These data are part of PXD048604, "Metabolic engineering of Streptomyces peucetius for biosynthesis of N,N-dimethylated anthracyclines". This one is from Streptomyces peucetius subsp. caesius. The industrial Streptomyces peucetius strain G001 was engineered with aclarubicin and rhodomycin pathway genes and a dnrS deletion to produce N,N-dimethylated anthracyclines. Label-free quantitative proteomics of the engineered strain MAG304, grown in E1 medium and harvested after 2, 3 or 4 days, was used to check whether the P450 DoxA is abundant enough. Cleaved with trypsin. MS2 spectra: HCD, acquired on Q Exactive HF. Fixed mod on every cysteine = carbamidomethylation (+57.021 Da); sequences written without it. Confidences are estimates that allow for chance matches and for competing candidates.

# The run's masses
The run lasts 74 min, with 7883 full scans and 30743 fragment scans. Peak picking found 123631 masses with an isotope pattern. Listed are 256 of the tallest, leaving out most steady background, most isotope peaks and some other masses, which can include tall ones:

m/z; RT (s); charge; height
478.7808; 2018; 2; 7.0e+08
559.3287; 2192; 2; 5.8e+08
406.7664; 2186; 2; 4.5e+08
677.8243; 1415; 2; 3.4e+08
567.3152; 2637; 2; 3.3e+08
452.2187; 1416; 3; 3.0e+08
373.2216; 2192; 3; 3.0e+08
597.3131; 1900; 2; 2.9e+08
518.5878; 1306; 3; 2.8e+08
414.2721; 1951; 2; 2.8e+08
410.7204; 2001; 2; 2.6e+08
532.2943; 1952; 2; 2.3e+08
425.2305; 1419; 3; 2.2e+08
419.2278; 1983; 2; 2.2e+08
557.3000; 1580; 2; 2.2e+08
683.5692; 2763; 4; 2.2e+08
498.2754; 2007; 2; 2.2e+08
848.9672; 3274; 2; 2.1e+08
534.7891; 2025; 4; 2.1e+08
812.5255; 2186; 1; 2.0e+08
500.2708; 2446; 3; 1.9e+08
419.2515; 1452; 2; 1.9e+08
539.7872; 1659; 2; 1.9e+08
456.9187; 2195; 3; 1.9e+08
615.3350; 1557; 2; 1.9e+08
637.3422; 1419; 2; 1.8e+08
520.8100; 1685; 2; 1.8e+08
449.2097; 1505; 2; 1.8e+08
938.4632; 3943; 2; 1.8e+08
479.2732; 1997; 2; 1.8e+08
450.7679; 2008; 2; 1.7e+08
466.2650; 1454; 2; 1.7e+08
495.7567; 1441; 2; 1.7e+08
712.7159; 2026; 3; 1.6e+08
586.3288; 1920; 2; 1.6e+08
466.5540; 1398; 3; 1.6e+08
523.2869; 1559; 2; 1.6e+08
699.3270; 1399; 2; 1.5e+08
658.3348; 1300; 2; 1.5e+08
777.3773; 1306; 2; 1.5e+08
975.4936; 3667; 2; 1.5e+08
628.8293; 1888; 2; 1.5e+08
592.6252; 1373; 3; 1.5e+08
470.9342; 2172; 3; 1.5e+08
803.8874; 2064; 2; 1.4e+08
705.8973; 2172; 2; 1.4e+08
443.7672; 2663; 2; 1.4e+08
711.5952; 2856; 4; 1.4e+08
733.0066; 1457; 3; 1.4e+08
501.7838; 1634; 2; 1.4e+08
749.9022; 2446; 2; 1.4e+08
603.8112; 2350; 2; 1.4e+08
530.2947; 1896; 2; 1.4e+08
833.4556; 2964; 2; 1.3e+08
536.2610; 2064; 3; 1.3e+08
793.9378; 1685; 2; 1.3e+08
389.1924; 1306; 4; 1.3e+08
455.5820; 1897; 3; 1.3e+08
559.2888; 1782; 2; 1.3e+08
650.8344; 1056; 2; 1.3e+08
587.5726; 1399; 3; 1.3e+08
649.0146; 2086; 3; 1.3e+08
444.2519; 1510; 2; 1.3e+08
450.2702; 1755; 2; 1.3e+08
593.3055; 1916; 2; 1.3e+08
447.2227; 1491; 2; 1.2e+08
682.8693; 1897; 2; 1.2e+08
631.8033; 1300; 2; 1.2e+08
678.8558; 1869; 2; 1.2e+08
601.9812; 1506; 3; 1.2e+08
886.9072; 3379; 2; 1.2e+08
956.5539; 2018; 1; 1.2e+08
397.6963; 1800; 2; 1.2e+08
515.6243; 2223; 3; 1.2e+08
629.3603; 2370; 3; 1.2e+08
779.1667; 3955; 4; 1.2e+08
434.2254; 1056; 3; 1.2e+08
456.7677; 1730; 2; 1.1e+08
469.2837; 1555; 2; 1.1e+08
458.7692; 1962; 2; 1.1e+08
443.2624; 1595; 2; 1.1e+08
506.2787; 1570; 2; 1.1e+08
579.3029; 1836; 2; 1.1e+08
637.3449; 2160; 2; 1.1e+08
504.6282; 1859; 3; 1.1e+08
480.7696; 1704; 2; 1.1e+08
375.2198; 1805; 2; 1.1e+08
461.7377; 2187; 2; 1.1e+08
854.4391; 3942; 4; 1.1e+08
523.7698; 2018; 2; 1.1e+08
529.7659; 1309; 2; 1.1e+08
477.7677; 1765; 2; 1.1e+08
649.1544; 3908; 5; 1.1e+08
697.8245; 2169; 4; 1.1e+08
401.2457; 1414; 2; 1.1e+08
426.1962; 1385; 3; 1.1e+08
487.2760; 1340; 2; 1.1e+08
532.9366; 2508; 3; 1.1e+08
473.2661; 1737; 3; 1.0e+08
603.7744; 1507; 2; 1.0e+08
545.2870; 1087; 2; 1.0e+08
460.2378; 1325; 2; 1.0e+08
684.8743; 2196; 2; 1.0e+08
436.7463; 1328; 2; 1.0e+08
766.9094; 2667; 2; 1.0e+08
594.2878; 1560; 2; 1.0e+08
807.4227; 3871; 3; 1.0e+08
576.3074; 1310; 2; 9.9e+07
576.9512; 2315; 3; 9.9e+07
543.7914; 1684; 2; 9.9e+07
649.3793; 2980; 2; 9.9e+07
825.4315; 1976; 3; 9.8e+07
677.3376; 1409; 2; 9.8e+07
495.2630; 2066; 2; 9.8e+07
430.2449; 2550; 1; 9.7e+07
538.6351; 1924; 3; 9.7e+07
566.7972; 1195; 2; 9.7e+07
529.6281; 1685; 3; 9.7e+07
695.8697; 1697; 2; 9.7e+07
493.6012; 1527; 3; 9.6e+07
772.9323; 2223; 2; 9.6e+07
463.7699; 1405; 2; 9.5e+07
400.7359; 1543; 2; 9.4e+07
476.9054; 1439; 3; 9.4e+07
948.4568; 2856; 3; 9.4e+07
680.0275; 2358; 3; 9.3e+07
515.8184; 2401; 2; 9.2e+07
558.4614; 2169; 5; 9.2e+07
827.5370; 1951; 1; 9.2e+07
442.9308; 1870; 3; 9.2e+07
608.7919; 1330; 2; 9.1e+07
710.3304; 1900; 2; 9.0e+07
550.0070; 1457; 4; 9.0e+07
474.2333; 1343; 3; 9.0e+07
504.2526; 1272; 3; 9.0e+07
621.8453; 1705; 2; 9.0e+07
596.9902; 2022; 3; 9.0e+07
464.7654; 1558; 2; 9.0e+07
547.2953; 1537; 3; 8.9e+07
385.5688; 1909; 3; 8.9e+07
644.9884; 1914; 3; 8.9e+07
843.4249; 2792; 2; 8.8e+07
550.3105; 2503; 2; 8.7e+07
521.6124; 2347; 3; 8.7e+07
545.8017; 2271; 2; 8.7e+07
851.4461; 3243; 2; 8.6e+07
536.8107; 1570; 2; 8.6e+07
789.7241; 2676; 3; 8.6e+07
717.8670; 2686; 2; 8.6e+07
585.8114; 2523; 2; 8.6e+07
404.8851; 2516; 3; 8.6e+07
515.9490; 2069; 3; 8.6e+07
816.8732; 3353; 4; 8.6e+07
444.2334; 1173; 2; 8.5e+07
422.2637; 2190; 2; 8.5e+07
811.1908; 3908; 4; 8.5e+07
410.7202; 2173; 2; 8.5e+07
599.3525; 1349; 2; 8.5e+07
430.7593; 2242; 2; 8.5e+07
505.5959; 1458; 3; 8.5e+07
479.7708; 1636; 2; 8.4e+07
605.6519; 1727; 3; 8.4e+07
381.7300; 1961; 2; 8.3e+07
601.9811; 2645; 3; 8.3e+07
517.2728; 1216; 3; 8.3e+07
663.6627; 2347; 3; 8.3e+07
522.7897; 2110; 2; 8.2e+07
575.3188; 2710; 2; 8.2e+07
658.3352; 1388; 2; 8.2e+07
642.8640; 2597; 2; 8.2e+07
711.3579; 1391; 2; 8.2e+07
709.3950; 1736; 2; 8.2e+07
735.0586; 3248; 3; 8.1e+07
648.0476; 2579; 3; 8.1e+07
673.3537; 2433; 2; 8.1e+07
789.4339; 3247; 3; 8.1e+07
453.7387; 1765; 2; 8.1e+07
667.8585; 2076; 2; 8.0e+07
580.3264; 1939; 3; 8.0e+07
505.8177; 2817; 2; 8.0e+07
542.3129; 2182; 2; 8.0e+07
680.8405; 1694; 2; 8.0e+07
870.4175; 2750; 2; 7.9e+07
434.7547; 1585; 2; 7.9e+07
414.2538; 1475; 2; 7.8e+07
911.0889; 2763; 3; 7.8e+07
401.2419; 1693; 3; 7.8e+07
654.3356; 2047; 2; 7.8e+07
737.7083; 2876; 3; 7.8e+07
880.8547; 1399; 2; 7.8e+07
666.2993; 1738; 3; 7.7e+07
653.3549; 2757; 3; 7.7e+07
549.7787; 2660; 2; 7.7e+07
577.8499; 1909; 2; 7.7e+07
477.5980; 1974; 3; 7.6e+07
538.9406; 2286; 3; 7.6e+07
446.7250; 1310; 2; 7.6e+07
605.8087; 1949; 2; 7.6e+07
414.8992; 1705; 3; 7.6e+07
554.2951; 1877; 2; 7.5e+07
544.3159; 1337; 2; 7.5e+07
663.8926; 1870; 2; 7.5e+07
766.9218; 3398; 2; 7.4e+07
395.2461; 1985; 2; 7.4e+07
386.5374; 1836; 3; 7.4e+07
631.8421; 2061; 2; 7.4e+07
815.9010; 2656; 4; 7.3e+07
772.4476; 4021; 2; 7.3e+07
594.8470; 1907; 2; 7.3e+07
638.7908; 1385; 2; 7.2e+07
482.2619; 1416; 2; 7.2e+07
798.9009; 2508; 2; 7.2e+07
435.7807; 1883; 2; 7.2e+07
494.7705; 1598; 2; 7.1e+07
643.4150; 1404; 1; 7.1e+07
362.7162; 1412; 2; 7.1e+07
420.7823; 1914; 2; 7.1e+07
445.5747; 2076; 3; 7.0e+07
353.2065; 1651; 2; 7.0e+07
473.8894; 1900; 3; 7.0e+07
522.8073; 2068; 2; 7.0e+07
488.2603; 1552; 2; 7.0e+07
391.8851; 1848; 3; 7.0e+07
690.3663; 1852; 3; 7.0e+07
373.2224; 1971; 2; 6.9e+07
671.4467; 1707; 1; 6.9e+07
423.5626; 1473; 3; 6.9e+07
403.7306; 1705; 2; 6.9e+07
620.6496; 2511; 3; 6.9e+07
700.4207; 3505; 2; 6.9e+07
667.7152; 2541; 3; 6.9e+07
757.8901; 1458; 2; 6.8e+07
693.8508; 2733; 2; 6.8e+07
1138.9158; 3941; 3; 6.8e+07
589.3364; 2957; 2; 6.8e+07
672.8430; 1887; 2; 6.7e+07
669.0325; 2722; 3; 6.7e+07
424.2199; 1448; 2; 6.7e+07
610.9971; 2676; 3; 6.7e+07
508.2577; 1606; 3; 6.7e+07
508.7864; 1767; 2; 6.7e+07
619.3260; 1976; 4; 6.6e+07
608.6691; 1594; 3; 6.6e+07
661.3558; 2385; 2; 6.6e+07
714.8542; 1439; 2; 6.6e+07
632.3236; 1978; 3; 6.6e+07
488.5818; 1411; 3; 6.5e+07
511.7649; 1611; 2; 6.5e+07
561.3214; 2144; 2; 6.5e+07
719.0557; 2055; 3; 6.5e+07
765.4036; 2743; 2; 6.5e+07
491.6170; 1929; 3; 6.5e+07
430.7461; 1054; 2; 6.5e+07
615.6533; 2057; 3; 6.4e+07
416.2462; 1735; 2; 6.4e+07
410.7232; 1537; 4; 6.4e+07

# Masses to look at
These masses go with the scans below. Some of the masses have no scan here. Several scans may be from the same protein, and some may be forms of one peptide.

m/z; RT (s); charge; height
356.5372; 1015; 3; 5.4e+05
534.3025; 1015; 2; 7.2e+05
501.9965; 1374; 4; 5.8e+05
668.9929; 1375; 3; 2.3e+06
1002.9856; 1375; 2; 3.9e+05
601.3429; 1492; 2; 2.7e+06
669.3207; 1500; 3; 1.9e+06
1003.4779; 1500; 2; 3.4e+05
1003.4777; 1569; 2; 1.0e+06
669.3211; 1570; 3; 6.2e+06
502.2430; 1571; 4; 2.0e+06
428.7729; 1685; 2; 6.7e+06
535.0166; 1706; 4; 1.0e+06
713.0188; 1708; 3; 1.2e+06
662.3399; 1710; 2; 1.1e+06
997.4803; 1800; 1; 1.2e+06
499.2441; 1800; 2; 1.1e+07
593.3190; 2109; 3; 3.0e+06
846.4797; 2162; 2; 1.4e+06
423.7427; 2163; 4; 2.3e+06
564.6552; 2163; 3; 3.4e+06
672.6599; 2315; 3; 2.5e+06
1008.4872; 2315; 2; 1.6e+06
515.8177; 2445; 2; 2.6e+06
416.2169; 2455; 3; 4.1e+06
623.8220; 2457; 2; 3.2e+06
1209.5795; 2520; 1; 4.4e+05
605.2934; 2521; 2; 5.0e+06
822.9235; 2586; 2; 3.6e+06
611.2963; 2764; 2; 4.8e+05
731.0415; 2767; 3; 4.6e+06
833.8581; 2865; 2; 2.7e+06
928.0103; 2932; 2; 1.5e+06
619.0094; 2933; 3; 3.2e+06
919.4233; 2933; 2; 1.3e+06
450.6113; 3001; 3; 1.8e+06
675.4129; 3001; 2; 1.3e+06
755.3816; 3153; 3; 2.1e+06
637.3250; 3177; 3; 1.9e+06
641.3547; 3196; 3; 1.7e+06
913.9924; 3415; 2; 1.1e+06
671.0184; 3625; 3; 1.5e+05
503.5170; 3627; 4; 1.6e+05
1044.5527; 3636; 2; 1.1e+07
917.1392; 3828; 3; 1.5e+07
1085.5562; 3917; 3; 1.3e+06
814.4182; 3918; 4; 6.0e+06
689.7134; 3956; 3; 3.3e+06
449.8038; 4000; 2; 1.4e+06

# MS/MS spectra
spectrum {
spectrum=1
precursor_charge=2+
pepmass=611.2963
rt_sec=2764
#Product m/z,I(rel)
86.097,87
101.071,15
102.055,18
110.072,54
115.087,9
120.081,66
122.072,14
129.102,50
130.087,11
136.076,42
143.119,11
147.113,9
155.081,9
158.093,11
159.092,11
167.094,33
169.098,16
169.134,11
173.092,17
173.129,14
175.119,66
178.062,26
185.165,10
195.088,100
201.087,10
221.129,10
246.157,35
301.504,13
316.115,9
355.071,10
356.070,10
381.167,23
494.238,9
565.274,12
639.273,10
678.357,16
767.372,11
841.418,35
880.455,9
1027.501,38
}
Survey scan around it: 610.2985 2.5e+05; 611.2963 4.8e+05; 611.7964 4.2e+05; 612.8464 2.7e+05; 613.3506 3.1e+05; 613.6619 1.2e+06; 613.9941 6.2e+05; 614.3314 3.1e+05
Candidates, best first:
  GHWYLAGFDR (prob. 0.99)
Ions assigned:
L/I immonium	86.097
H immonium	110.072
F immonium	120.081
Y immonium	136.076
y1-NH3	158.093
W immonium	159.092
a2	167.094
y1	175.119
b2	195.088
b3	381.167
y4	494.238
y5	565.274
y6	678.357
y7	841.418
y8	1027.501

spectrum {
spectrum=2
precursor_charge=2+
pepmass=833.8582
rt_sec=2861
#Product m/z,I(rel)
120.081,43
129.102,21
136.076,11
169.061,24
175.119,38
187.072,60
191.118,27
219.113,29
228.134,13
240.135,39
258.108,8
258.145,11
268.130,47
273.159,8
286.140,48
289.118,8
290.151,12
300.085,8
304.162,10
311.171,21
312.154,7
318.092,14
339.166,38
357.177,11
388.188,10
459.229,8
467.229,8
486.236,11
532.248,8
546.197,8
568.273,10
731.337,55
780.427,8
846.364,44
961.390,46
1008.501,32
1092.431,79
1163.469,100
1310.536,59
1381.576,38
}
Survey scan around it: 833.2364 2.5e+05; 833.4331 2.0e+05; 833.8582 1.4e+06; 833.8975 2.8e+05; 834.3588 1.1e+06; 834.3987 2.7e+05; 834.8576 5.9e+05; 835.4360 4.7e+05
Candidates, best first:
  EGVAFAMDDYTYER (prob. 0.99)
Ions assigned:
F immonium	120.081
Y immonium	136.076
b2-H2O	169.061
y1	175.119
b2	187.072
int. AF-CO	191.118
int. AF	219.113
int. GVA	228.134
a3	258.145
b3-H2O	268.130
b3	286.140
int. AFA	290.151
y2	304.162
b4-H2O	339.166
b4	357.177
y3	467.229
b5-H2O	486.236
y4	568.273
y5	731.337
y6	846.364
y7	961.390
y8	1092.431
y9	1163.469
y10	1310.536
y11	1381.576

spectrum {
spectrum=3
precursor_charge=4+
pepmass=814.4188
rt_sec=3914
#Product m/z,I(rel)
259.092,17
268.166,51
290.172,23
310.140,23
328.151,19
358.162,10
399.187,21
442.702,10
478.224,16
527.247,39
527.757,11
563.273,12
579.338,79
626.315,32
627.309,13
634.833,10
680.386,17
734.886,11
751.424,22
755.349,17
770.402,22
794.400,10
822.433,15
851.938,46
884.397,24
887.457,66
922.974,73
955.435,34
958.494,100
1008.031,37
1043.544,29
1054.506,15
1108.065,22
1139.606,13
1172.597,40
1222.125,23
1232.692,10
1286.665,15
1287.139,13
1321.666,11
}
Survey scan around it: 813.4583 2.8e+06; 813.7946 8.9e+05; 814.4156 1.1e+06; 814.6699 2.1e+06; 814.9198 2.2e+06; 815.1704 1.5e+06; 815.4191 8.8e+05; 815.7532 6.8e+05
Candidates, best first:
  VSVPTEAQVEEAVAAAYAVRDEFAATPAHVR (prob. 0.99)
Ions assigned:
int. EE	259.092
b3-H2O	268.166
y5²⁺	290.172
int. PTE-H2O	310.140
int. PTE	328.151
int. VEE	358.162
int. PTEA	399.187
int. PTEAQ	527.247
y5	579.338
int. PTEAQV	626.315
y6	680.386
y13²⁺	734.886
y7	751.424
y14²⁺	770.402
b8-H2O	794.400
y15²⁺	851.938
y16²⁺	887.457
y17²⁺	922.974
y18²⁺	958.494
y19²⁺	1008.031
y20²⁺	1043.544
y21²⁺	1108.065
y22²⁺	1172.597
y23²⁺	1222.125
y25²⁺	1321.666

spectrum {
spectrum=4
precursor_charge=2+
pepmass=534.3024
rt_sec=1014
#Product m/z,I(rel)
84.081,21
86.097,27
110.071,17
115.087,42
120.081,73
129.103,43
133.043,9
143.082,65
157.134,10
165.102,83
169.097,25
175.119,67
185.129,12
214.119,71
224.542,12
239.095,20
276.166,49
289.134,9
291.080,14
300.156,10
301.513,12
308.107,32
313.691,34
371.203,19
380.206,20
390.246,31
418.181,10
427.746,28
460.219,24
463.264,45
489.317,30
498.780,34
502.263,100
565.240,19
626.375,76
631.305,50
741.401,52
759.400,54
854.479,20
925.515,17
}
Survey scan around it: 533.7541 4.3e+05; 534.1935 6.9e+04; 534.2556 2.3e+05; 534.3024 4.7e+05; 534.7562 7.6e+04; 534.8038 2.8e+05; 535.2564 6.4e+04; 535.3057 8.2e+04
Candidates, best first:
  AAALDHVSKR (prob. 0.99)
Ions assigned:
K-NH3 immonium	84.081
L/I immonium	86.097
H immonium	110.071
a2	115.087
b2	143.082
int. AL-CO	157.134
y1	175.119
int. AL	185.129
b3	214.119
int. ALD	300.156
y5²⁺	313.691
y6²⁺	371.203
y3	390.246
y7²⁺	427.746
y8²⁺	463.264
y4	489.317
y9²⁺	498.780
y5	626.375
y6	741.401
y7	854.479
y8	925.515

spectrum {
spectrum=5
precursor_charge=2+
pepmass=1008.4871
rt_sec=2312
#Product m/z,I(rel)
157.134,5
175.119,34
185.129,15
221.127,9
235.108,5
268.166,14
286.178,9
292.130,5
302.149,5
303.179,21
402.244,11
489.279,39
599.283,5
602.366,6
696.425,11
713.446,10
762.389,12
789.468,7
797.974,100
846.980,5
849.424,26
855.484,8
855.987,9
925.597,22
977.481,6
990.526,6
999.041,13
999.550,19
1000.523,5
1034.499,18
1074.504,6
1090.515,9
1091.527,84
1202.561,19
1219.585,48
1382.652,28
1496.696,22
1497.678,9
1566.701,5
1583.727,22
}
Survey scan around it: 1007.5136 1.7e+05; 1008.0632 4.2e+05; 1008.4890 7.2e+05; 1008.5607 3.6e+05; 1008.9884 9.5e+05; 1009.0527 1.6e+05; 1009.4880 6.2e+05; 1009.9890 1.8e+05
Candidates, best first:
  IATFSNYQGGQSCISVQR (prob. 0.99)
Ions assigned:
a2	157.134
y1	175.119
b2	185.129
int. FS	235.108
b3-H2O	268.166
b3	286.178
int. YQ	292.130
y2	303.179
y3	402.244
y4	489.279
y5	602.366
y6	762.389
y7	849.424
y8	977.481
y9	1034.499
y10-NH3	1074.504
y10	1091.527
y11-NH3	1202.561
y11	1219.585
y12	1382.652
y13	1496.696
y14-NH3	1566.701
y14	1583.727

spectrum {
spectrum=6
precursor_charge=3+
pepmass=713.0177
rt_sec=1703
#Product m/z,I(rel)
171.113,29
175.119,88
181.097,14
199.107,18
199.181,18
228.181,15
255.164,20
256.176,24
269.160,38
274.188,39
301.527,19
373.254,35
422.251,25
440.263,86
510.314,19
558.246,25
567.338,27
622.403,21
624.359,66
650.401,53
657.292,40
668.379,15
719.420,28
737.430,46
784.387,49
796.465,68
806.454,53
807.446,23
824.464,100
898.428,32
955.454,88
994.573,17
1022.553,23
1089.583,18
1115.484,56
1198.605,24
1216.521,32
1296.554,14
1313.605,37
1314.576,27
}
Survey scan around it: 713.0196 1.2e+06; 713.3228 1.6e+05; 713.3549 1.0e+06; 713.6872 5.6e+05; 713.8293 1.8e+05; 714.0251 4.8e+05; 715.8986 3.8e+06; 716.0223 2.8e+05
Candidates, best first:
  RVPSPLSSPTCGNCGGHVVR (prob. 0.99)
Ions assigned:
int. PT-CO	171.113
y1	175.119
int. PT-H2O	181.097
int. PT	199.107
a2	228.181
b2	256.176
b5²⁺	269.160
y2	274.188
y3	373.254
b4-H2O	422.251
b4	440.263
y4	510.314
y10²⁺	558.246
y5	567.338
a6	622.403
y6	624.359
b6	650.401
y12²⁺	657.292
b7-H2O	719.420
b7	737.430
y7	784.387
a8	796.465
b8-H2O	806.454
b8-NH3	807.446
b8	824.464
y8	898.428
y9	955.454
a10	994.573
b10	1022.553
y10	1115.484
y11	1216.521
y12-NH3	1296.554

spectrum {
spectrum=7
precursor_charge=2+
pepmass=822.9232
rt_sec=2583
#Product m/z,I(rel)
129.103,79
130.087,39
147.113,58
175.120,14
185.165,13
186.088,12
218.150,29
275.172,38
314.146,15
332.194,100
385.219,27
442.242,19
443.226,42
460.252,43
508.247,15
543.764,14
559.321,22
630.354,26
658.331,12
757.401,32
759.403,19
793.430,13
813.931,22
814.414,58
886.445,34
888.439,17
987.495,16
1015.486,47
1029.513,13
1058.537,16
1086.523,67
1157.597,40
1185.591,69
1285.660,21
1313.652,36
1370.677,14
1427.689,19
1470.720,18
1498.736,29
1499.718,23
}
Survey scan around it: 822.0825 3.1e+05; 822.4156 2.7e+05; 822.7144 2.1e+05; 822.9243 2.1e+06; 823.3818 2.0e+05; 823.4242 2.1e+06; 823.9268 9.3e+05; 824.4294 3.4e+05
Candidates, best first: not identified

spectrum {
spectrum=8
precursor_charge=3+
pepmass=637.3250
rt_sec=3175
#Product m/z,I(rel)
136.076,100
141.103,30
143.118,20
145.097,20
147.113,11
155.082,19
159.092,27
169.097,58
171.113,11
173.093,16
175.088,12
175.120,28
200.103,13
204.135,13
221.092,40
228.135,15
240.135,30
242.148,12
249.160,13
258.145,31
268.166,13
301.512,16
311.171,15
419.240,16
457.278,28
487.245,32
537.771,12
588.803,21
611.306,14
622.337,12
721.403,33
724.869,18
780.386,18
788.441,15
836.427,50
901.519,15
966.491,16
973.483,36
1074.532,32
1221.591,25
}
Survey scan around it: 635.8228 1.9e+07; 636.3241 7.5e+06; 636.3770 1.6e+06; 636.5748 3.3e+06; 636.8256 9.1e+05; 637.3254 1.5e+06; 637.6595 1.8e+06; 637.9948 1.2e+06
Candidates, best first:
  YGLQAGVFTHDVQTAFR (prob. 0.99)
Ions assigned:
Y immonium	136.076
int. GL-CO	143.118
int. TA-CO	145.097
int. TA-H2O	155.082
int. GL	171.113
int. TA	173.093
y1	175.120
int. QA	200.103
b2	221.092
int. VQ	228.135
int. LQ	242.148
y8²⁺	487.245
b10²⁺	537.771
y10²⁺	611.306
y5	622.337
y6	721.403
y13²⁺	724.869
y14-NH3²⁺	780.386
b8	836.427
y8	973.483
b10	1074.532
y10	1221.591

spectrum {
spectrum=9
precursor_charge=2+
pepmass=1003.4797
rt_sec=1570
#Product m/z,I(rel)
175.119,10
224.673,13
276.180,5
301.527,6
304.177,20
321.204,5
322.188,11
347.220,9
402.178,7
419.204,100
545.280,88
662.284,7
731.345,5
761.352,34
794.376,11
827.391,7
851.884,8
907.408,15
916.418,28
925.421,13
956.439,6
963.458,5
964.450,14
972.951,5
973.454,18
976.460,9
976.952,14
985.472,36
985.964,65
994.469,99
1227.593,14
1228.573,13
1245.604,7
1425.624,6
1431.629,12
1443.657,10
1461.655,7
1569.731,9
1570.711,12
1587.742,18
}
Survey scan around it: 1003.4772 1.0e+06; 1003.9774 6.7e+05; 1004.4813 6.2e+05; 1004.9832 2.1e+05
Candidates, best first:
  RFN[+0.9840]GGEAQRLDTDAGGQGR (prob. 0.90)
Ions assigned:
y1	175.119
a2	276.180
b2	304.177
b3-NH3	402.178
b3	419.204
y6	545.280
b6	662.284
b13²⁺	731.345
y8	761.352
y16²⁺	794.376
y17²⁺	851.884
b18-H2O²⁺	907.408
b18²⁺	916.418
y18²⁺	925.421
prec-H2O²⁺	994.469
b11-H2O	1227.593
b11-NH3	1228.573
b11	1245.604
b13-H2O	1443.657
b13	1461.655
y16-H2O	1569.731
y16-NH3	1570.711
y16	1587.742

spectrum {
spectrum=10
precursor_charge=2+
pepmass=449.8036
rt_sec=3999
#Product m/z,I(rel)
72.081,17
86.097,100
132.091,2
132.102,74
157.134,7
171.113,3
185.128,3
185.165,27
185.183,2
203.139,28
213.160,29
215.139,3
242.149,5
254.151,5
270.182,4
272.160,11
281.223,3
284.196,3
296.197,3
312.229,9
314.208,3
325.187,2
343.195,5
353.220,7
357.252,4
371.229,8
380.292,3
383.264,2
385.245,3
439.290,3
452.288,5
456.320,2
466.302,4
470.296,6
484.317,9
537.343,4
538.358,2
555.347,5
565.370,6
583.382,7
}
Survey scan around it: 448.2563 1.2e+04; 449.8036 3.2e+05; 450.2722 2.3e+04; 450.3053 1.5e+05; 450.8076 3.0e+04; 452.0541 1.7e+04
Candidates, best first:
  VLVLTGLAL (prob. 0.75)
Ions assigned:
V immonium	72.081
L/I immonium	86.097
y1	132.102
int. GL	171.113
y2-H2O	185.128
a2	185.165
y2	203.139
b2	213.160
int. LT	215.139
int. GLA	242.149
int. LTG-H2O	254.151
int. LTG	272.160
int. VLT-H2O	296.197
b3	312.229
int. VLT	314.208
int. TGLA	343.195
int. VLTG	371.229
int. LTGL	385.245
b6-H2O	565.370
b6	583.382

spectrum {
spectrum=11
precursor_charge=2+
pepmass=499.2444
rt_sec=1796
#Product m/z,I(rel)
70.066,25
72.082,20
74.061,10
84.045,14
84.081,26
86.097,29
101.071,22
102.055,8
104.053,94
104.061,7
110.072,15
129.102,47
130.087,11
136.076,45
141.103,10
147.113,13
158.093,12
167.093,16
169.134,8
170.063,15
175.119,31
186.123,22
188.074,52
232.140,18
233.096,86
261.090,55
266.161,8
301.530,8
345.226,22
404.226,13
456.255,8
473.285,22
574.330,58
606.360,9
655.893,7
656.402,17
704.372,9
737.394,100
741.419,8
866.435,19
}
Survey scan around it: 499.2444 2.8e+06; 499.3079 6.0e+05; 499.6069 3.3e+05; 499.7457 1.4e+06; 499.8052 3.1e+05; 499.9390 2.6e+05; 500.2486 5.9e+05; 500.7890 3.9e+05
Candidates, best first:
  MEYTQLGR (prob. 0.99)
Ions assigned:
T immonium	74.061
E-H2O immonium	84.045
L/I immonium	86.097
Q immonium	101.071
E immonium	102.055
M immonium	104.053
Y immonium	136.076
y1-NH3	158.093
y1	175.119
y2	232.140
a2	233.096
b2	261.090
y3	345.226
y4-NH3	456.255
y4	473.285
y5	574.330
y6	737.394
y7	866.435

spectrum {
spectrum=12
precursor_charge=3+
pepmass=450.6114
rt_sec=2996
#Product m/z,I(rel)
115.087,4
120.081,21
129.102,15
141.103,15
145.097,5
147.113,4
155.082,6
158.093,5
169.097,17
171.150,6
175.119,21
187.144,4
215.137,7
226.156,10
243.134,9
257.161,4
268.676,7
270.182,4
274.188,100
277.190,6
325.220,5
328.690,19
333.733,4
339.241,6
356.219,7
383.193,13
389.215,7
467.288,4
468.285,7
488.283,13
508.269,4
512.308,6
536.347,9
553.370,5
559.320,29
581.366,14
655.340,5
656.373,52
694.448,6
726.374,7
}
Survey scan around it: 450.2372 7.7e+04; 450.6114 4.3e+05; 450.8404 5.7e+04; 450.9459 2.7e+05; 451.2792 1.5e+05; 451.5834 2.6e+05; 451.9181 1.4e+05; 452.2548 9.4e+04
Candidates, best first:
  PKLELLPAVDVR (prob. 0.99)
Ions assigned:
int. PA-CO	141.103
y1-NH3	158.093
int. PA	169.097
y1	175.119
b2	226.156
int. LE	243.134
y2-NH3	257.161
y2	274.188
y6²⁺	328.690
b3	339.241
int. LEL	356.219
int. PAVD	383.193
y3	389.215
b4	468.285
y4	488.283
a5	553.370
y5	559.320
b5	581.366
y6	656.373
b6	694.448

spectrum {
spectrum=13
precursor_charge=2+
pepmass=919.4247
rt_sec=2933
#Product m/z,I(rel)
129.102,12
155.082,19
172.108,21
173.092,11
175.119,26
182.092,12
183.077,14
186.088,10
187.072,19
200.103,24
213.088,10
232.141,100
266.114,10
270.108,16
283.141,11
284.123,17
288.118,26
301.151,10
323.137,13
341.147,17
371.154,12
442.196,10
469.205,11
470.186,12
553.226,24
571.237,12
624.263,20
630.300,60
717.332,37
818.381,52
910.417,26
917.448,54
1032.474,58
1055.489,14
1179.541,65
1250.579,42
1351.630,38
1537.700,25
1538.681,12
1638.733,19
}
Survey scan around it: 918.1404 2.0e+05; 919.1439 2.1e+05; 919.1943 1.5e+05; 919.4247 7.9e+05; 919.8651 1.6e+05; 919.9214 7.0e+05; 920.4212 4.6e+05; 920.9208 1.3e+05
Candidates, best first:
  QATGETAFDVTSPWDGR (prob. 0.99)
Ions assigned:
int. AT-H2O	155.082
a2	172.108
int. AT	173.092
y1	175.119
b2-H2O	182.092
b2-NH3	183.077
int. GE	187.072
b2	200.103
y2	232.141
int. TGE-H2O	270.108
b3-H2O	283.141
b3-NH3	284.123
int. TGE	288.118
b3	301.151
b4-NH3	341.147
b5-H2O	469.205
b5-NH3	470.186
b6-NH3	571.237
y5	630.300
y6	717.332
y7	818.381
prec-H2O²⁺	910.417
y8	917.448
y9	1032.474
y10	1179.541
y11	1250.579
y12	1351.630
y14	1537.700
y15	1638.733

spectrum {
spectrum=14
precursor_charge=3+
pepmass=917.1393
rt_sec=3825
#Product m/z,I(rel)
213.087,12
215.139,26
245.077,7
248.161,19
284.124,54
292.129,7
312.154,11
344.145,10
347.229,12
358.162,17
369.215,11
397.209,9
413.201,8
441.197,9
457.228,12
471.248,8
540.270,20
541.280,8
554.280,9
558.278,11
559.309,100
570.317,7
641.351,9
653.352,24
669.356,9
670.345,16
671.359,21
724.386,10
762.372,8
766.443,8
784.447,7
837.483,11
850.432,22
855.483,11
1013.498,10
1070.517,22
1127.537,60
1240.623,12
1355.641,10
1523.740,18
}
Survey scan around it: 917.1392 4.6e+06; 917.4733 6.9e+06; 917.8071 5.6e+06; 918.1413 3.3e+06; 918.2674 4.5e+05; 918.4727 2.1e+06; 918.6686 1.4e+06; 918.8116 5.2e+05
Candidates, best first: no confident match

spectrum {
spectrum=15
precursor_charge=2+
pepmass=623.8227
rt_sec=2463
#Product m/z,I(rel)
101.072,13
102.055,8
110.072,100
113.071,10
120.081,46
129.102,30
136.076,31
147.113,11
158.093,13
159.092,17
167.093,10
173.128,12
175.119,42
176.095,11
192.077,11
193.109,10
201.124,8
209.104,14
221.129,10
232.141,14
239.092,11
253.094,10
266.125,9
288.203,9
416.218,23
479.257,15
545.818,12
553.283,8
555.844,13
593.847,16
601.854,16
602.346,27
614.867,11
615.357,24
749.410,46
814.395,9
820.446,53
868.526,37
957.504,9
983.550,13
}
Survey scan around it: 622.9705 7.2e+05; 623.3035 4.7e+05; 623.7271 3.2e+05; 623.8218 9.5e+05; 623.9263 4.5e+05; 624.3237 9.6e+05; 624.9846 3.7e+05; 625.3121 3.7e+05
Candidates, best first:
  TSTHAFWLAGR (prob. 0.99)
Ions assigned:
H immonium	110.072
F immonium	120.081
y1-NH3	158.093
W immonium	159.092
y1	175.119
int. HA	209.104
y2	232.141
y8²⁺	479.257
y5	602.346
y6	749.410
y7	820.446
y8	957.504

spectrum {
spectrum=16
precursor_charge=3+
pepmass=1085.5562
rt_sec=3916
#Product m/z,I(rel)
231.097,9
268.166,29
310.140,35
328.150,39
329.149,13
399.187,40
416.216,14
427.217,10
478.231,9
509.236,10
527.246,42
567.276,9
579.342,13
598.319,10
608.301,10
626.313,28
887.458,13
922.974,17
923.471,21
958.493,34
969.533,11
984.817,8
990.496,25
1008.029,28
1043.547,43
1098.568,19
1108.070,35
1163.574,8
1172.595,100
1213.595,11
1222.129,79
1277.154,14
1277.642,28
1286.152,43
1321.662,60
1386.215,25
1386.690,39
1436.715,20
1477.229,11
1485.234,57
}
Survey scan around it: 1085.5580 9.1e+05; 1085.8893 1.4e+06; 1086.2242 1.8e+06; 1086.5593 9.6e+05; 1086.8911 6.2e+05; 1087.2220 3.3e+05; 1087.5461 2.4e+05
The same neutral mass as scan 3, at another charge and at about the same time. Shared peaks include scan 3's y17²⁺, y18²⁺, y19²⁺, y20²⁺, y21²⁺, y22²⁺, y23²⁺ and y25²⁺.
Candidates, best first:
  VSVPTEAQVEEAVAAAYAVRDEFAATPAHVR (prob. 0.99)
Ions assigned:
int. TE	231.097
b3-H2O	268.166
int. PTE-H2O	310.140
int. PTE	328.150
int. PTEA	399.187
int. VPTE	427.217
int. PTEAQ	527.246
y5	579.342
int. PTEAQV	626.313
y16²⁺	887.458
y17²⁺	922.974
y17²⁺ iso1	923.471
y18²⁺	958.493
y9	969.533
y28³⁺	990.496
y19²⁺	1008.029
y20²⁺	1043.547
y10	1098.568
y21²⁺	1108.070
y22-H2O²⁺	1163.574
y22²⁺	1172.595
y11	1213.595
y23²⁺	1222.129
y24-H2O²⁺	1277.154
y24-NH3²⁺	1277.642
y24²⁺	1286.152
y25²⁺	1321.662
y27²⁺	1436.715
y28²⁺	1485.234

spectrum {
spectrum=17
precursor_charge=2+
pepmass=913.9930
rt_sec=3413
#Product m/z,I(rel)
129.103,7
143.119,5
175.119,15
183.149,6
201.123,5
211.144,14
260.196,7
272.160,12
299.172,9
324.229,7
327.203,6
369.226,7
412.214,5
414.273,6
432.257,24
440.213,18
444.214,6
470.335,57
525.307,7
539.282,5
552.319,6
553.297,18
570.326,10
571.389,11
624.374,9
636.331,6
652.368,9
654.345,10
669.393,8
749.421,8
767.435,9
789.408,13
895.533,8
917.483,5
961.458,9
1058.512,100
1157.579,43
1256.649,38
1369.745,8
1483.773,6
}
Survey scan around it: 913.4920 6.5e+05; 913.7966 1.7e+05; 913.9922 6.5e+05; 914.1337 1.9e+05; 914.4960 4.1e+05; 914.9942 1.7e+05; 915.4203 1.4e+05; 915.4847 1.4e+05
Candidates, best first: unidentified

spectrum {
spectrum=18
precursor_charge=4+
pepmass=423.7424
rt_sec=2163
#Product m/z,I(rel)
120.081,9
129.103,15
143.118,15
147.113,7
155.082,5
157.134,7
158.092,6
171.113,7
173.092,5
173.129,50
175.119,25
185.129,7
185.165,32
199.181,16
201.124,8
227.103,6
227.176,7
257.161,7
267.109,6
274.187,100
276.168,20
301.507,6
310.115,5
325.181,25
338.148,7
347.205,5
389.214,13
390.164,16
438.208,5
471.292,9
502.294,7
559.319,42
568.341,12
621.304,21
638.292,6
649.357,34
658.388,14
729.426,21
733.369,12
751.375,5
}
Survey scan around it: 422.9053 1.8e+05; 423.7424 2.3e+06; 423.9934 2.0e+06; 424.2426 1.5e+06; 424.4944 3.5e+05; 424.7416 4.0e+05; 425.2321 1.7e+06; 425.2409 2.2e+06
Candidates, best first:
  VIAEHGDKIAVGLDVR (prob. 0.90)
Ions assigned:
int. AV-CO	143.118
int. IA-CO	157.134
y1-NH3	158.092
int. AV	171.113
y1	175.119
int. IA	185.129
a2	185.165
y2-NH3	257.161
int. EH	267.109
y2	274.187
int. HGD	310.115
int. AEH	338.148
y3	389.214
int. HGDK	438.208
y4	502.294
y5	559.319
y6	658.388
y7	729.426

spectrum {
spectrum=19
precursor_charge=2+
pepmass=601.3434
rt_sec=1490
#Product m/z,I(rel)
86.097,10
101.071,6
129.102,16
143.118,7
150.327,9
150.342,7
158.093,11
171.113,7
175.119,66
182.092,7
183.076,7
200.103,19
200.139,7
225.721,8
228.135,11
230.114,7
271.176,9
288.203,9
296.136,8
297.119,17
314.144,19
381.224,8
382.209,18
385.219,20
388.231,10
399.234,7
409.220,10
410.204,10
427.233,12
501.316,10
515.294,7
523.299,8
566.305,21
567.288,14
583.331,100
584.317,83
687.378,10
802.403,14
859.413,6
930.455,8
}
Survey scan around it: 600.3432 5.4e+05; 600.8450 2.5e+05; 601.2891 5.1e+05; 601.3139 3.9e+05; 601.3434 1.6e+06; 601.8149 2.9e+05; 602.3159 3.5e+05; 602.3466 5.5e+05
Candidates, best first: no peptide assigned

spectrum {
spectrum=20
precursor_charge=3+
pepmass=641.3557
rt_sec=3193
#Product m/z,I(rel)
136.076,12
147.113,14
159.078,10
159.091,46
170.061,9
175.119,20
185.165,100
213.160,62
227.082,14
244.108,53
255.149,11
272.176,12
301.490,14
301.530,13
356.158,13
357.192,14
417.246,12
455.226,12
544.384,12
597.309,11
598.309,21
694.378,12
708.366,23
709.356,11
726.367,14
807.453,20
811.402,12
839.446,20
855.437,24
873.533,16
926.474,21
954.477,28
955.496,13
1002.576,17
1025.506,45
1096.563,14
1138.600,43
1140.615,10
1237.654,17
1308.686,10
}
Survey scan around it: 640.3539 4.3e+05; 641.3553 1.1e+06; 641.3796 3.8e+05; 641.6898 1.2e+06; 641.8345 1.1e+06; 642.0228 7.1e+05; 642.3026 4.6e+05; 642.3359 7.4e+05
Candidates, best first:
  VLVGGTSAVLADIQHATNR (prob. 0.99)
Ions assigned:
int. GT	159.078
y1	175.119
a2	185.165
b2	213.160
y5	598.309
y6-H2O	708.366
y6	726.367
y7	839.446
y17²⁺	855.437
y8	954.477
y9	1025.506
y10	1138.600
y11	1237.654
y12	1308.686

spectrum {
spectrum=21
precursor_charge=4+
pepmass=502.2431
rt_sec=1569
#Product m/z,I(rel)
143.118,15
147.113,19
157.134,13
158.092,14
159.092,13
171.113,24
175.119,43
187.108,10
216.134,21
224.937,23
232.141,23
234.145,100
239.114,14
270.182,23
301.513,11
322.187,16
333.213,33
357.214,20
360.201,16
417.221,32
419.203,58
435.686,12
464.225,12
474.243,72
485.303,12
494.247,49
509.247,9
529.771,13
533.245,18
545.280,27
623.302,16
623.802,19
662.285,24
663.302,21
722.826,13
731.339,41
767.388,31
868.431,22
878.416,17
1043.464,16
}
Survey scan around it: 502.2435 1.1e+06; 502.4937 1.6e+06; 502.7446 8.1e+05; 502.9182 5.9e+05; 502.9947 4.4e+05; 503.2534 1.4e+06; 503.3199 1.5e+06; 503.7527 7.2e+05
Same neutral mass as scan 9, at another charge and at about the same time. Recurring here: scan 9's b3, b6, b13²⁺, y1 and y6.
Candidates, best first:
  RFN[+0.9840]GGEAQRLDTDAGGQGR (prob. 0.90)
Ions assigned:
y1-NH3	158.092
y1	175.119
y2	232.141
y3	360.201
y4	417.221
b3	419.203
y5	474.243
b9²⁺	509.247
b5	533.245
y6	545.280
b11²⁺	623.302
b11²⁺ iso1	623.802
b6	662.285
b13-NH3²⁺	722.826
b13²⁺	731.339

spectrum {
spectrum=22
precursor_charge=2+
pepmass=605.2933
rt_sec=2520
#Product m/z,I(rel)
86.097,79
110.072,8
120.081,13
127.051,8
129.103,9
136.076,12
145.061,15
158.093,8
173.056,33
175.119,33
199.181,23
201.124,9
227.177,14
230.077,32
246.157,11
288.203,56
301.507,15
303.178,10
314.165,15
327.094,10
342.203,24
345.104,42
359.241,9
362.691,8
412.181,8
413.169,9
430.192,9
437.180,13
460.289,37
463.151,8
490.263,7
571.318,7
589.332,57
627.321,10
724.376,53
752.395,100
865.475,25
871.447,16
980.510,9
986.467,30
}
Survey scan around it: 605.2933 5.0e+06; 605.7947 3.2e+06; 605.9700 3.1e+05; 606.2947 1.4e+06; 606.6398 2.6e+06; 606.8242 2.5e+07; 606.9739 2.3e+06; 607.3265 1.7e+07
Candidates, best first:
  DGGDLYETLAR (prob. 0.99)
Ions assigned:
L/I immonium	86.097
Y immonium	136.076
a2	145.061
y1-NH3	158.093
b2	173.056
y1	175.119
b3	230.077
y2	246.157
b4-H2O	327.094
b4	345.104
y3	359.241
y4	460.289
y5-H2O	571.318
y5	589.332
y6	752.395
y7	865.475
y8	980.510

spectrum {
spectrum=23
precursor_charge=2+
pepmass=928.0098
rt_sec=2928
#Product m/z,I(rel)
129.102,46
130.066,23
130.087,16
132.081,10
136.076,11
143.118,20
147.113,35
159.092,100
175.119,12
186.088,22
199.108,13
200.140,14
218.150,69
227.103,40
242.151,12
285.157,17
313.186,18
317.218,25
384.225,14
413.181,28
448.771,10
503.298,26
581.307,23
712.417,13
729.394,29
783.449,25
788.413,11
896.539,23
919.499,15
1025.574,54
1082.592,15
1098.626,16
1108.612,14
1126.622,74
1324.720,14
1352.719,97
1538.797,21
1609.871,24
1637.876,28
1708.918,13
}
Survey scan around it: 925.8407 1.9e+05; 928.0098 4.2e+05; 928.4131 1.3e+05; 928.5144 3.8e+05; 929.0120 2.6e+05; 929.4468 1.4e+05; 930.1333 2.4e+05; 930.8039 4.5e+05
Candidates, best first:
  RVNLGTAALETPEWVAK (prob. 0.99)
Ions assigned:
y1-H2O	129.102
y1-NH3	130.087
y1	147.113
W immonium	159.092
int. TP	199.108
y2-H2O	200.140
y2	218.150
int. PE	227.103
int. NLG	285.157
y3	317.218
int. VNLG	384.225
int. PEW	413.181
b9²⁺	448.771
y4	503.298
b7	712.417
y6	729.394
b8	783.449
b9	896.539
prec-NH3²⁺	919.499
b10	1025.574
a11	1098.626
b11-H2O	1108.612
b11	1126.622
a13	1324.720
b13	1352.719
b14	1538.797
a15	1609.871
b15	1637.876
b16	1708.918

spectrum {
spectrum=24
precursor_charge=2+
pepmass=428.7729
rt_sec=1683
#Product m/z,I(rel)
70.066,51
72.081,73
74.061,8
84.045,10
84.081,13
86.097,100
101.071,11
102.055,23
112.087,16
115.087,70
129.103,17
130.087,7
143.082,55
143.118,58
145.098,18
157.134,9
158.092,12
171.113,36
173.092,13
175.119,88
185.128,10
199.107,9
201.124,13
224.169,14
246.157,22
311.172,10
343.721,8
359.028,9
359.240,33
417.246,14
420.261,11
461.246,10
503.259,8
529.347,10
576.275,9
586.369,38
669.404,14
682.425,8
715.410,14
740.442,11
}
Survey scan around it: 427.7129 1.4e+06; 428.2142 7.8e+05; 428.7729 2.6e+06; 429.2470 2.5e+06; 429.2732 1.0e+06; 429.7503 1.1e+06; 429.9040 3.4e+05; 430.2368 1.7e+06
Candidates, best first: no reliable match

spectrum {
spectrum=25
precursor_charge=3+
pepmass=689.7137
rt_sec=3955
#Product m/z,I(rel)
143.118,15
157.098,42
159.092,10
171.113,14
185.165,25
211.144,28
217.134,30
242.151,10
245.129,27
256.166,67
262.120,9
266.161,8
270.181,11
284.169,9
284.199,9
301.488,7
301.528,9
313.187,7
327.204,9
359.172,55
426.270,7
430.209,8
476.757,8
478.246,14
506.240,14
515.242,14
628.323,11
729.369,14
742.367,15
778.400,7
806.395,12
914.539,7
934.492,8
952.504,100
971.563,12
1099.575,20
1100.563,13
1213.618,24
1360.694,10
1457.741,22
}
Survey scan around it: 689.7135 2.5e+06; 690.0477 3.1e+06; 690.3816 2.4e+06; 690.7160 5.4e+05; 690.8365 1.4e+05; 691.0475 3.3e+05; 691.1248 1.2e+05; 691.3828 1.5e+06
Candidates, best first:
  GVVLGIAPFNFPLNLCAHK (prob. 0.99)
Ions assigned:
int. LG-CO	143.118
b2	157.098
int. LG	171.113
int. PL	211.144
int. PF-CO	217.134
int. GIA	242.151
int. PF	245.129
b3	256.166
int. FN	262.120
y2-H2O	266.161
int. VLG	270.181
y2	284.169
int. LGI	284.199
int. PFN	359.172
b5	426.270
int. APFN	430.209
y8²⁺	476.757
int. PFNF	506.240
y4	515.242
y5	628.323
y12²⁺	729.369
y6	742.367
y8	952.504
y9	1099.575
y10	1213.618
y11	1360.694
y12	1457.741

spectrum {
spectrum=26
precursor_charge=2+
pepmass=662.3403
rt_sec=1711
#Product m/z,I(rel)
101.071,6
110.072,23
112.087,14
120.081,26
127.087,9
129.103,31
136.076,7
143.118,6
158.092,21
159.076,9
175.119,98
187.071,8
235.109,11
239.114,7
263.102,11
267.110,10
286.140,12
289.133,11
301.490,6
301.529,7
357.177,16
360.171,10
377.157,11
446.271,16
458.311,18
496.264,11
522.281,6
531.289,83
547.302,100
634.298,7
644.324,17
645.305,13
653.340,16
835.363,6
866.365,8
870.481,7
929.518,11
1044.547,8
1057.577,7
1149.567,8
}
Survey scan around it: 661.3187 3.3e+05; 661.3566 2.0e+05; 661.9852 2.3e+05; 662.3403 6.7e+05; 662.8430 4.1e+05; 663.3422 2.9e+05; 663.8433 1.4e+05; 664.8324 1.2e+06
Candidates, best first: no confident match

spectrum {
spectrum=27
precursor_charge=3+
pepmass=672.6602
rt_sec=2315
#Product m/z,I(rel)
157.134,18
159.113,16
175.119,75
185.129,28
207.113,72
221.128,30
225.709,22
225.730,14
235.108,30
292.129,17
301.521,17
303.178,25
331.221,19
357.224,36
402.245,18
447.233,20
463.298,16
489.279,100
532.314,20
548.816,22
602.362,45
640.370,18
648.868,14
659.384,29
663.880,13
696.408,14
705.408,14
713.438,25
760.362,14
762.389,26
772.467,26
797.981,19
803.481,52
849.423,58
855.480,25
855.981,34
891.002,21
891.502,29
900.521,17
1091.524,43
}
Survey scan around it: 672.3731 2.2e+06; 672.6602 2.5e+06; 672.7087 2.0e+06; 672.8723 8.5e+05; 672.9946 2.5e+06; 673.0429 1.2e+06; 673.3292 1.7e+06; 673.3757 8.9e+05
The same neutral mass as scan 5, at another charge and at about the same time. The peaks in common include scan 5's y1, y2, y3, y4, y5, y6, y7 and y10.
Candidates, best first:
  IATFSNYQGGQSCISVQR (prob. 0.99)
Ions assigned:
a2	157.134
y1	175.119
b2	185.129
y2	303.178
y3	402.245
y4	489.279
y5	602.362
y6	762.389
y7	849.423
y10	1091.524

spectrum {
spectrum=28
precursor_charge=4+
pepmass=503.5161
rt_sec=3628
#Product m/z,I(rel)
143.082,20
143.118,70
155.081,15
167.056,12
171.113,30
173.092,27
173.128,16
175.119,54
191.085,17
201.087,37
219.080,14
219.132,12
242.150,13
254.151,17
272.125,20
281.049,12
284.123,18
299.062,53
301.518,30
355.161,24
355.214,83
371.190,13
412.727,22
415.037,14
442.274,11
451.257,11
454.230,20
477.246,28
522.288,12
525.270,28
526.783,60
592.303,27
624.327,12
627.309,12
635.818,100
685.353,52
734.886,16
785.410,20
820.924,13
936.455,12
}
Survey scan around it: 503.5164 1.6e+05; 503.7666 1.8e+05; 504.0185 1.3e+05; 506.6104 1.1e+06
Candidates, best first:
  AVAEATVVSMVEDAVAHRR (prob. 0.99)
Ions assigned:
a2	143.118
int. AT-H2O	155.081
b2	171.113
int. AT	173.092
y1	175.119
int. SM-CO	191.085
int. AE	201.087
int. SM	219.080
b3	242.150
int. AEA	272.125
y6²⁺	355.214
b4	371.190
y7²⁺	412.727
y3-NH3	451.257
y8²⁺	477.246
y4-NH3	522.288
b6-H2O	525.270
y9²⁺	526.783
y10²⁺	592.303
b7-H2O	624.327
y11-NH3²⁺	627.309
y11²⁺	635.818
y12²⁺	685.353
y13²⁺	734.886
y14²⁺	785.410
y15²⁺	820.924
y8-NH3	936.455

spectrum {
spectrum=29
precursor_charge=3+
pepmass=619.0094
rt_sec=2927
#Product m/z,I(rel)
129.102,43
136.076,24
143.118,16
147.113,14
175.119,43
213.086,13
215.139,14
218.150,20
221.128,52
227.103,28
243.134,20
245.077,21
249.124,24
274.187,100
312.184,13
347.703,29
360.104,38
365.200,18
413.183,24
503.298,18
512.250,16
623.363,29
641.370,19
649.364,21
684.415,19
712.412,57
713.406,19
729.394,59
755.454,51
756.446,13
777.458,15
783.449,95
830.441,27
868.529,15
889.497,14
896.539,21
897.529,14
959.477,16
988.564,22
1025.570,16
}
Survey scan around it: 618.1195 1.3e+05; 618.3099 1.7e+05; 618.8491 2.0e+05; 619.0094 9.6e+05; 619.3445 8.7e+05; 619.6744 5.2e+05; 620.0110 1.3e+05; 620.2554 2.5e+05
Same neutral mass as scan 23, in a different charge state and at about the same time. Recurring here: scan 23's b7, b8, b9, b10, y1, y2, y4 and y6.
Candidates, best first:
  RVNLGTAALETPEWVAK (prob. 0.99)
Ions assigned:
y1-H2O	129.102
y1	147.113
y2	218.150
b6-H2O²⁺	312.184
b7-H2O²⁺	347.703
y6²⁺	365.200
int. PEW	413.183
y4	503.298
int. PEWV	512.250
b6-H2O	623.363
b6	641.370
a7	684.415
b7	712.412
y6	729.394
a8	755.454
b8	783.449
y7	830.441
b9	896.539
y8	959.477
b10	1025.570

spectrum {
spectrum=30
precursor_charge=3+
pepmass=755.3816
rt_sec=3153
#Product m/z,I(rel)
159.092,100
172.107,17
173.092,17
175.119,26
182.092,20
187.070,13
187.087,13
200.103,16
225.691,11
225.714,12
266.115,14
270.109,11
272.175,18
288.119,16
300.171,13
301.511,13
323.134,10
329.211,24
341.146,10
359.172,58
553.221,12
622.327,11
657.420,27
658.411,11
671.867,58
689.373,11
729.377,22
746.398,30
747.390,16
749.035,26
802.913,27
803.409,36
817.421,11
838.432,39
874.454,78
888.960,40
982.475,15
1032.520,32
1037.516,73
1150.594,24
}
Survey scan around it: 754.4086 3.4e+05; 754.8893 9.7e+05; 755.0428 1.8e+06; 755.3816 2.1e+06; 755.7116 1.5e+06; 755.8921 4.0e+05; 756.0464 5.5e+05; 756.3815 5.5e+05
Candidates, best first:
  QATGETAFDVTSPWDGRLVGR picked at isotope +1 (prob. 0.90)
Ions assigned:
W immonium	159.092
a2	172.107
int. AT	173.092
y1	175.119
b2-H2O	182.092
int. GE	187.070
b2	200.103
int. TGE-H2O	270.109
int. TGE	288.119
y6²⁺	329.211
b4-NH3	341.146
y11²⁺	622.327
y6	657.420
y12²⁺	671.867
y13²⁺	729.377
prec-H2O³⁺	749.035
y14²⁺	802.913
y14²⁺ iso1	803.409
y15²⁺	838.432
y16²⁺	888.960
y19²⁺	1032.520

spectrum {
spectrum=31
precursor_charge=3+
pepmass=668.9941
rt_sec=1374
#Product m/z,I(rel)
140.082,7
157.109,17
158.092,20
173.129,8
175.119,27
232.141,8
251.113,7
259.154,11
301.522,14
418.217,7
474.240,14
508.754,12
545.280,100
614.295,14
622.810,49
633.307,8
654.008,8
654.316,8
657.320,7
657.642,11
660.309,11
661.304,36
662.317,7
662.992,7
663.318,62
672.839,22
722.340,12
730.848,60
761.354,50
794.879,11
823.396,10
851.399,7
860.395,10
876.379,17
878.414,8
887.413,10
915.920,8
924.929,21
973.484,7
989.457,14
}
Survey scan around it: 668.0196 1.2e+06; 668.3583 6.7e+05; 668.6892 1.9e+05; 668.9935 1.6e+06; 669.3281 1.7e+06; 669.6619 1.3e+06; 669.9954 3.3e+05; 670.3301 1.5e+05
Relative to scan 21, this peptide measures about 0.98 Da lighter. The peaks in common include that scan's y1, y2, y5 and y6. Moved by the same mass, divided by the ion's charge: scan 21's b3 to 418.217, b6 to 661.304, b9²⁺ to 508.754, b11²⁺ to 622.810, b13²⁺ to 730.848.
Candidates, best first:
  RFNGGEAQRLDTDAGGQGR (prob. 0.99)
Ions assigned:
y1-H2O	157.109
y1-NH3	158.092
y1	175.119
y2	232.141
b3	418.217
y5	474.240
b9²⁺	508.754
y6	545.280
b11-NH3²⁺	614.295
b11²⁺	622.810
a6	633.307
y7	660.309
b6	661.304
prec-H2O³⁺	662.992
prec-NH3³⁺	663.318
y13²⁺	672.839
b13-NH3²⁺	722.340
b13²⁺	730.848
y8	761.354
b15²⁺	794.879
b16²⁺	823.396
y17²⁺	851.399
b8	860.395
y9	876.379
b17-H2O²⁺	878.414
b17²⁺	887.413
b18²⁺	915.920
y18²⁺	924.929
y10	989.457

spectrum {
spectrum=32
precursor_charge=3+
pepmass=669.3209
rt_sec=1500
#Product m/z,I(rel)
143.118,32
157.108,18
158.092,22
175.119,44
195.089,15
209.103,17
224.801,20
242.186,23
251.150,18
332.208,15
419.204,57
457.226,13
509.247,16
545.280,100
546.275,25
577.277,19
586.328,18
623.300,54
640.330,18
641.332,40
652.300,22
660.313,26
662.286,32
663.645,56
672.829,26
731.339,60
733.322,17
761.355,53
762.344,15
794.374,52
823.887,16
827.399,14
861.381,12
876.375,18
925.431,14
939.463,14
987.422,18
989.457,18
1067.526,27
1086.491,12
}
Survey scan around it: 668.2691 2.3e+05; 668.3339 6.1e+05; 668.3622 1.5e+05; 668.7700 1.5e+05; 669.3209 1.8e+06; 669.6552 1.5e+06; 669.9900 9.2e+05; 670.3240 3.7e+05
The same neutral mass as scan 21, in a different charge state. The peaks in common include scan 21's b3, b6, b9²⁺, b11²⁺, b13²⁺, y1 and y6.
Candidates, best first:
  RFN[+0.9840]GGEAQRLDTDAGGQGR (prob. 0.99)
Ions assigned:
y1-H2O	157.108
y1-NH3	158.092
y1	175.119
b3	419.204
b9²⁺	509.247
y6	545.280
b11²⁺	623.300
y7	660.313
b6	662.286
prec-NH3³⁺	663.645
y13²⁺	672.829
b13²⁺	731.339
b7	733.322
y8	761.355
y16²⁺	794.374
b16²⁺	823.887
b8	861.381
y9	876.375
y18²⁺	925.431
y10	989.457

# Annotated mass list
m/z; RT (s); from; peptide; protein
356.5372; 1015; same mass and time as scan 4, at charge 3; AAALDHVSKR; Aldehyde dehydrogenase family protein (A0ABY6ICI6)
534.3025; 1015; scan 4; AAALDHVSKR; Aldehyde dehydrogenase family protein (A0ABY6ICI6)
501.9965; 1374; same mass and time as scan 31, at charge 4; RFNGGEAQRLDTDAGGQGR; Aldehyde dehydrogenase family protein (A0ABY6ICI6)
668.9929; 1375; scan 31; RFNGGEAQRLDTDAGGQGR; Aldehyde dehydrogenase family protein (A0ABY6ICI6)
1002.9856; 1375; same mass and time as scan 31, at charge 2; RFNGGEAQRLDTDAGGQGR; Aldehyde dehydrogenase family protein (A0ABY6ICI6)
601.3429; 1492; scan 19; unknown; -
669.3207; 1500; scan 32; RFN[+0.9840]GGEAQRLDTDAGGQGR; Aldehyde dehydrogenase family protein (A0ABY6ICI6)
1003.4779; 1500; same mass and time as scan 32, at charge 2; RFN[+0.9840]GGEAQRLDTDAGGQGR; Aldehyde dehydrogenase family protein (A0ABY6ICI6)
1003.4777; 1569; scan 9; RFN[+0.9840]GGEAQRLDTDAGGQGR; Aldehyde dehydrogenase family protein (A0ABY6ICI6)
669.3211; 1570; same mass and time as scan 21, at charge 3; RFN[+0.9840]GGEAQRLDTDAGGQGR; Aldehyde dehydrogenase family protein (A0ABY6ICI6)
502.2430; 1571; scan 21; RFN[+0.9840]GGEAQRLDTDAGGQGR; Aldehyde dehydrogenase family protein (A0ABY6ICI6)
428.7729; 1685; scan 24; unknown; -
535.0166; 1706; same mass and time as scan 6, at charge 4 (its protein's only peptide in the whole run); RVPSPLSSPTCGNCGGHVVR; C2H2-type domain-containing protein (A0ABY6I6W7) (rests on one peptide)
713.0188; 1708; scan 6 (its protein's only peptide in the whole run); RVPSPLSSPTCGNCGGHVVR; C2H2-type domain-containing protein (A0ABY6I6W7) (rests on one peptide)
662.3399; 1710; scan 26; unknown; -
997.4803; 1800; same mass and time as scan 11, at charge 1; MEYTQLGR; -
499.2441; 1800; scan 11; MEYTQLGR; -
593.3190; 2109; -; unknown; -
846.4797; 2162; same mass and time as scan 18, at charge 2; VIAEHGDKIAVGLDVR; priA
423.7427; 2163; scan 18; VIAEHGDKIAVGLDVR; priA
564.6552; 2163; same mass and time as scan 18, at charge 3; VIAEHGDKIAVGLDVR; priA
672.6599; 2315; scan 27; IATFSNYQGGQSCISVQR; Aldehyde dehydrogenase family protein (A0ABY6ICI6)
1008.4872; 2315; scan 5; IATFSNYQGGQSCISVQR; Aldehyde dehydrogenase family protein (A0ABY6ICI6)
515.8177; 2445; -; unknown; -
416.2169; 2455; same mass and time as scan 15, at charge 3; TSTHAFWLAGR; Aldehyde dehydrogenase family protein (A0ABY6ICI6)
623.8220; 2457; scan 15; TSTHAFWLAGR; Aldehyde dehydrogenase family protein (A0ABY6ICI6)
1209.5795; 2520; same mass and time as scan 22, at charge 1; DGGDLYETLAR; priA
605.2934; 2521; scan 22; DGGDLYETLAR; priA
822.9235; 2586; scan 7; unknown; -
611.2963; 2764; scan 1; GHWYLAGFDR; -
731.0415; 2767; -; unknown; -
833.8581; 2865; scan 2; EGVAFAMDDYTYER; Aldehyde dehydrogenase family protein (A0ABY6ICI6)
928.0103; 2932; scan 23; RVNLGTAALETPEWVAK; priA
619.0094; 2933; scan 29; RVNLGTAALETPEWVAK; priA
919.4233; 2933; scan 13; QATGETAFDVTSPWDGR; Aldehyde dehydrogenase family protein (A0ABY6ICI6)
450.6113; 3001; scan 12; PKLELLPAVDVR; priA
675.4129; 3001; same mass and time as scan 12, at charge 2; PKLELLPAVDVR; priA
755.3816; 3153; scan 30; QATGETAFDVTSPWDGRLVGR picked at isotope +1; Aldehyde dehydrogenase family protein (A0ABY6ICI6)
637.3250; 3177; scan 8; YGLQAGVFTHDVQTAFR; Aldehyde dehydrogenase family protein (A0ABY6ICI6)
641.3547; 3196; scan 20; VLVGGTSAVLADIQHATNR; -
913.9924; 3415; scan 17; unknown; -
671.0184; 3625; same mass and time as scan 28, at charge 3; AVAEATVVSMVEDAVAHRR; -
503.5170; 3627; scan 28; AVAEATVVSMVEDAVAHRR; -
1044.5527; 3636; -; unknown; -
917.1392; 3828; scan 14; unknown; -
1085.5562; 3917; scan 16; VSVPTEAQVEEAVAAAYAVRDEFAATPAHVR; Aldehyde dehydrogenase family protein (A0ABY6ICI6)
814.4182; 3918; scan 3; VSVPTEAQVEEAVAAAYAVRDEFAATPAHVR; Aldehyde dehydrogenase family protein (A0ABY6ICI6)
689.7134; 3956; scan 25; GVVLGIAPFNFPLNLCAHK; Aldehyde dehydrogenase family protein (A0ABY6ICI6)
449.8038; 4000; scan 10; VLVLTGLAL (uncertain); Aldehyde dehydrogenase family protein (A0ABY6ICI6), if the peptide is right

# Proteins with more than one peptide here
- Scans 2, 3, 4, 5, 8, 9, 13, 15, 16, 21, 25, 27, 30, 31 and 32: 10 peptides of Aldehyde dehydrogenase family protein (OGH68_26820, A0ABY6ICI6). These scans cover residues 2-74, 117-135, 145-163, 275-292, 407-423 and 459-472 of its 481 residues. Scan 10 may belong here too.
- Scans 12, 18, 22, 23 and 29: 4 peptides of Phosphoribosyl isomerase A (priA, A0ABY6I3N4). These scans cover residues 2-13, 100-132 and 144-154 of its 241 residues.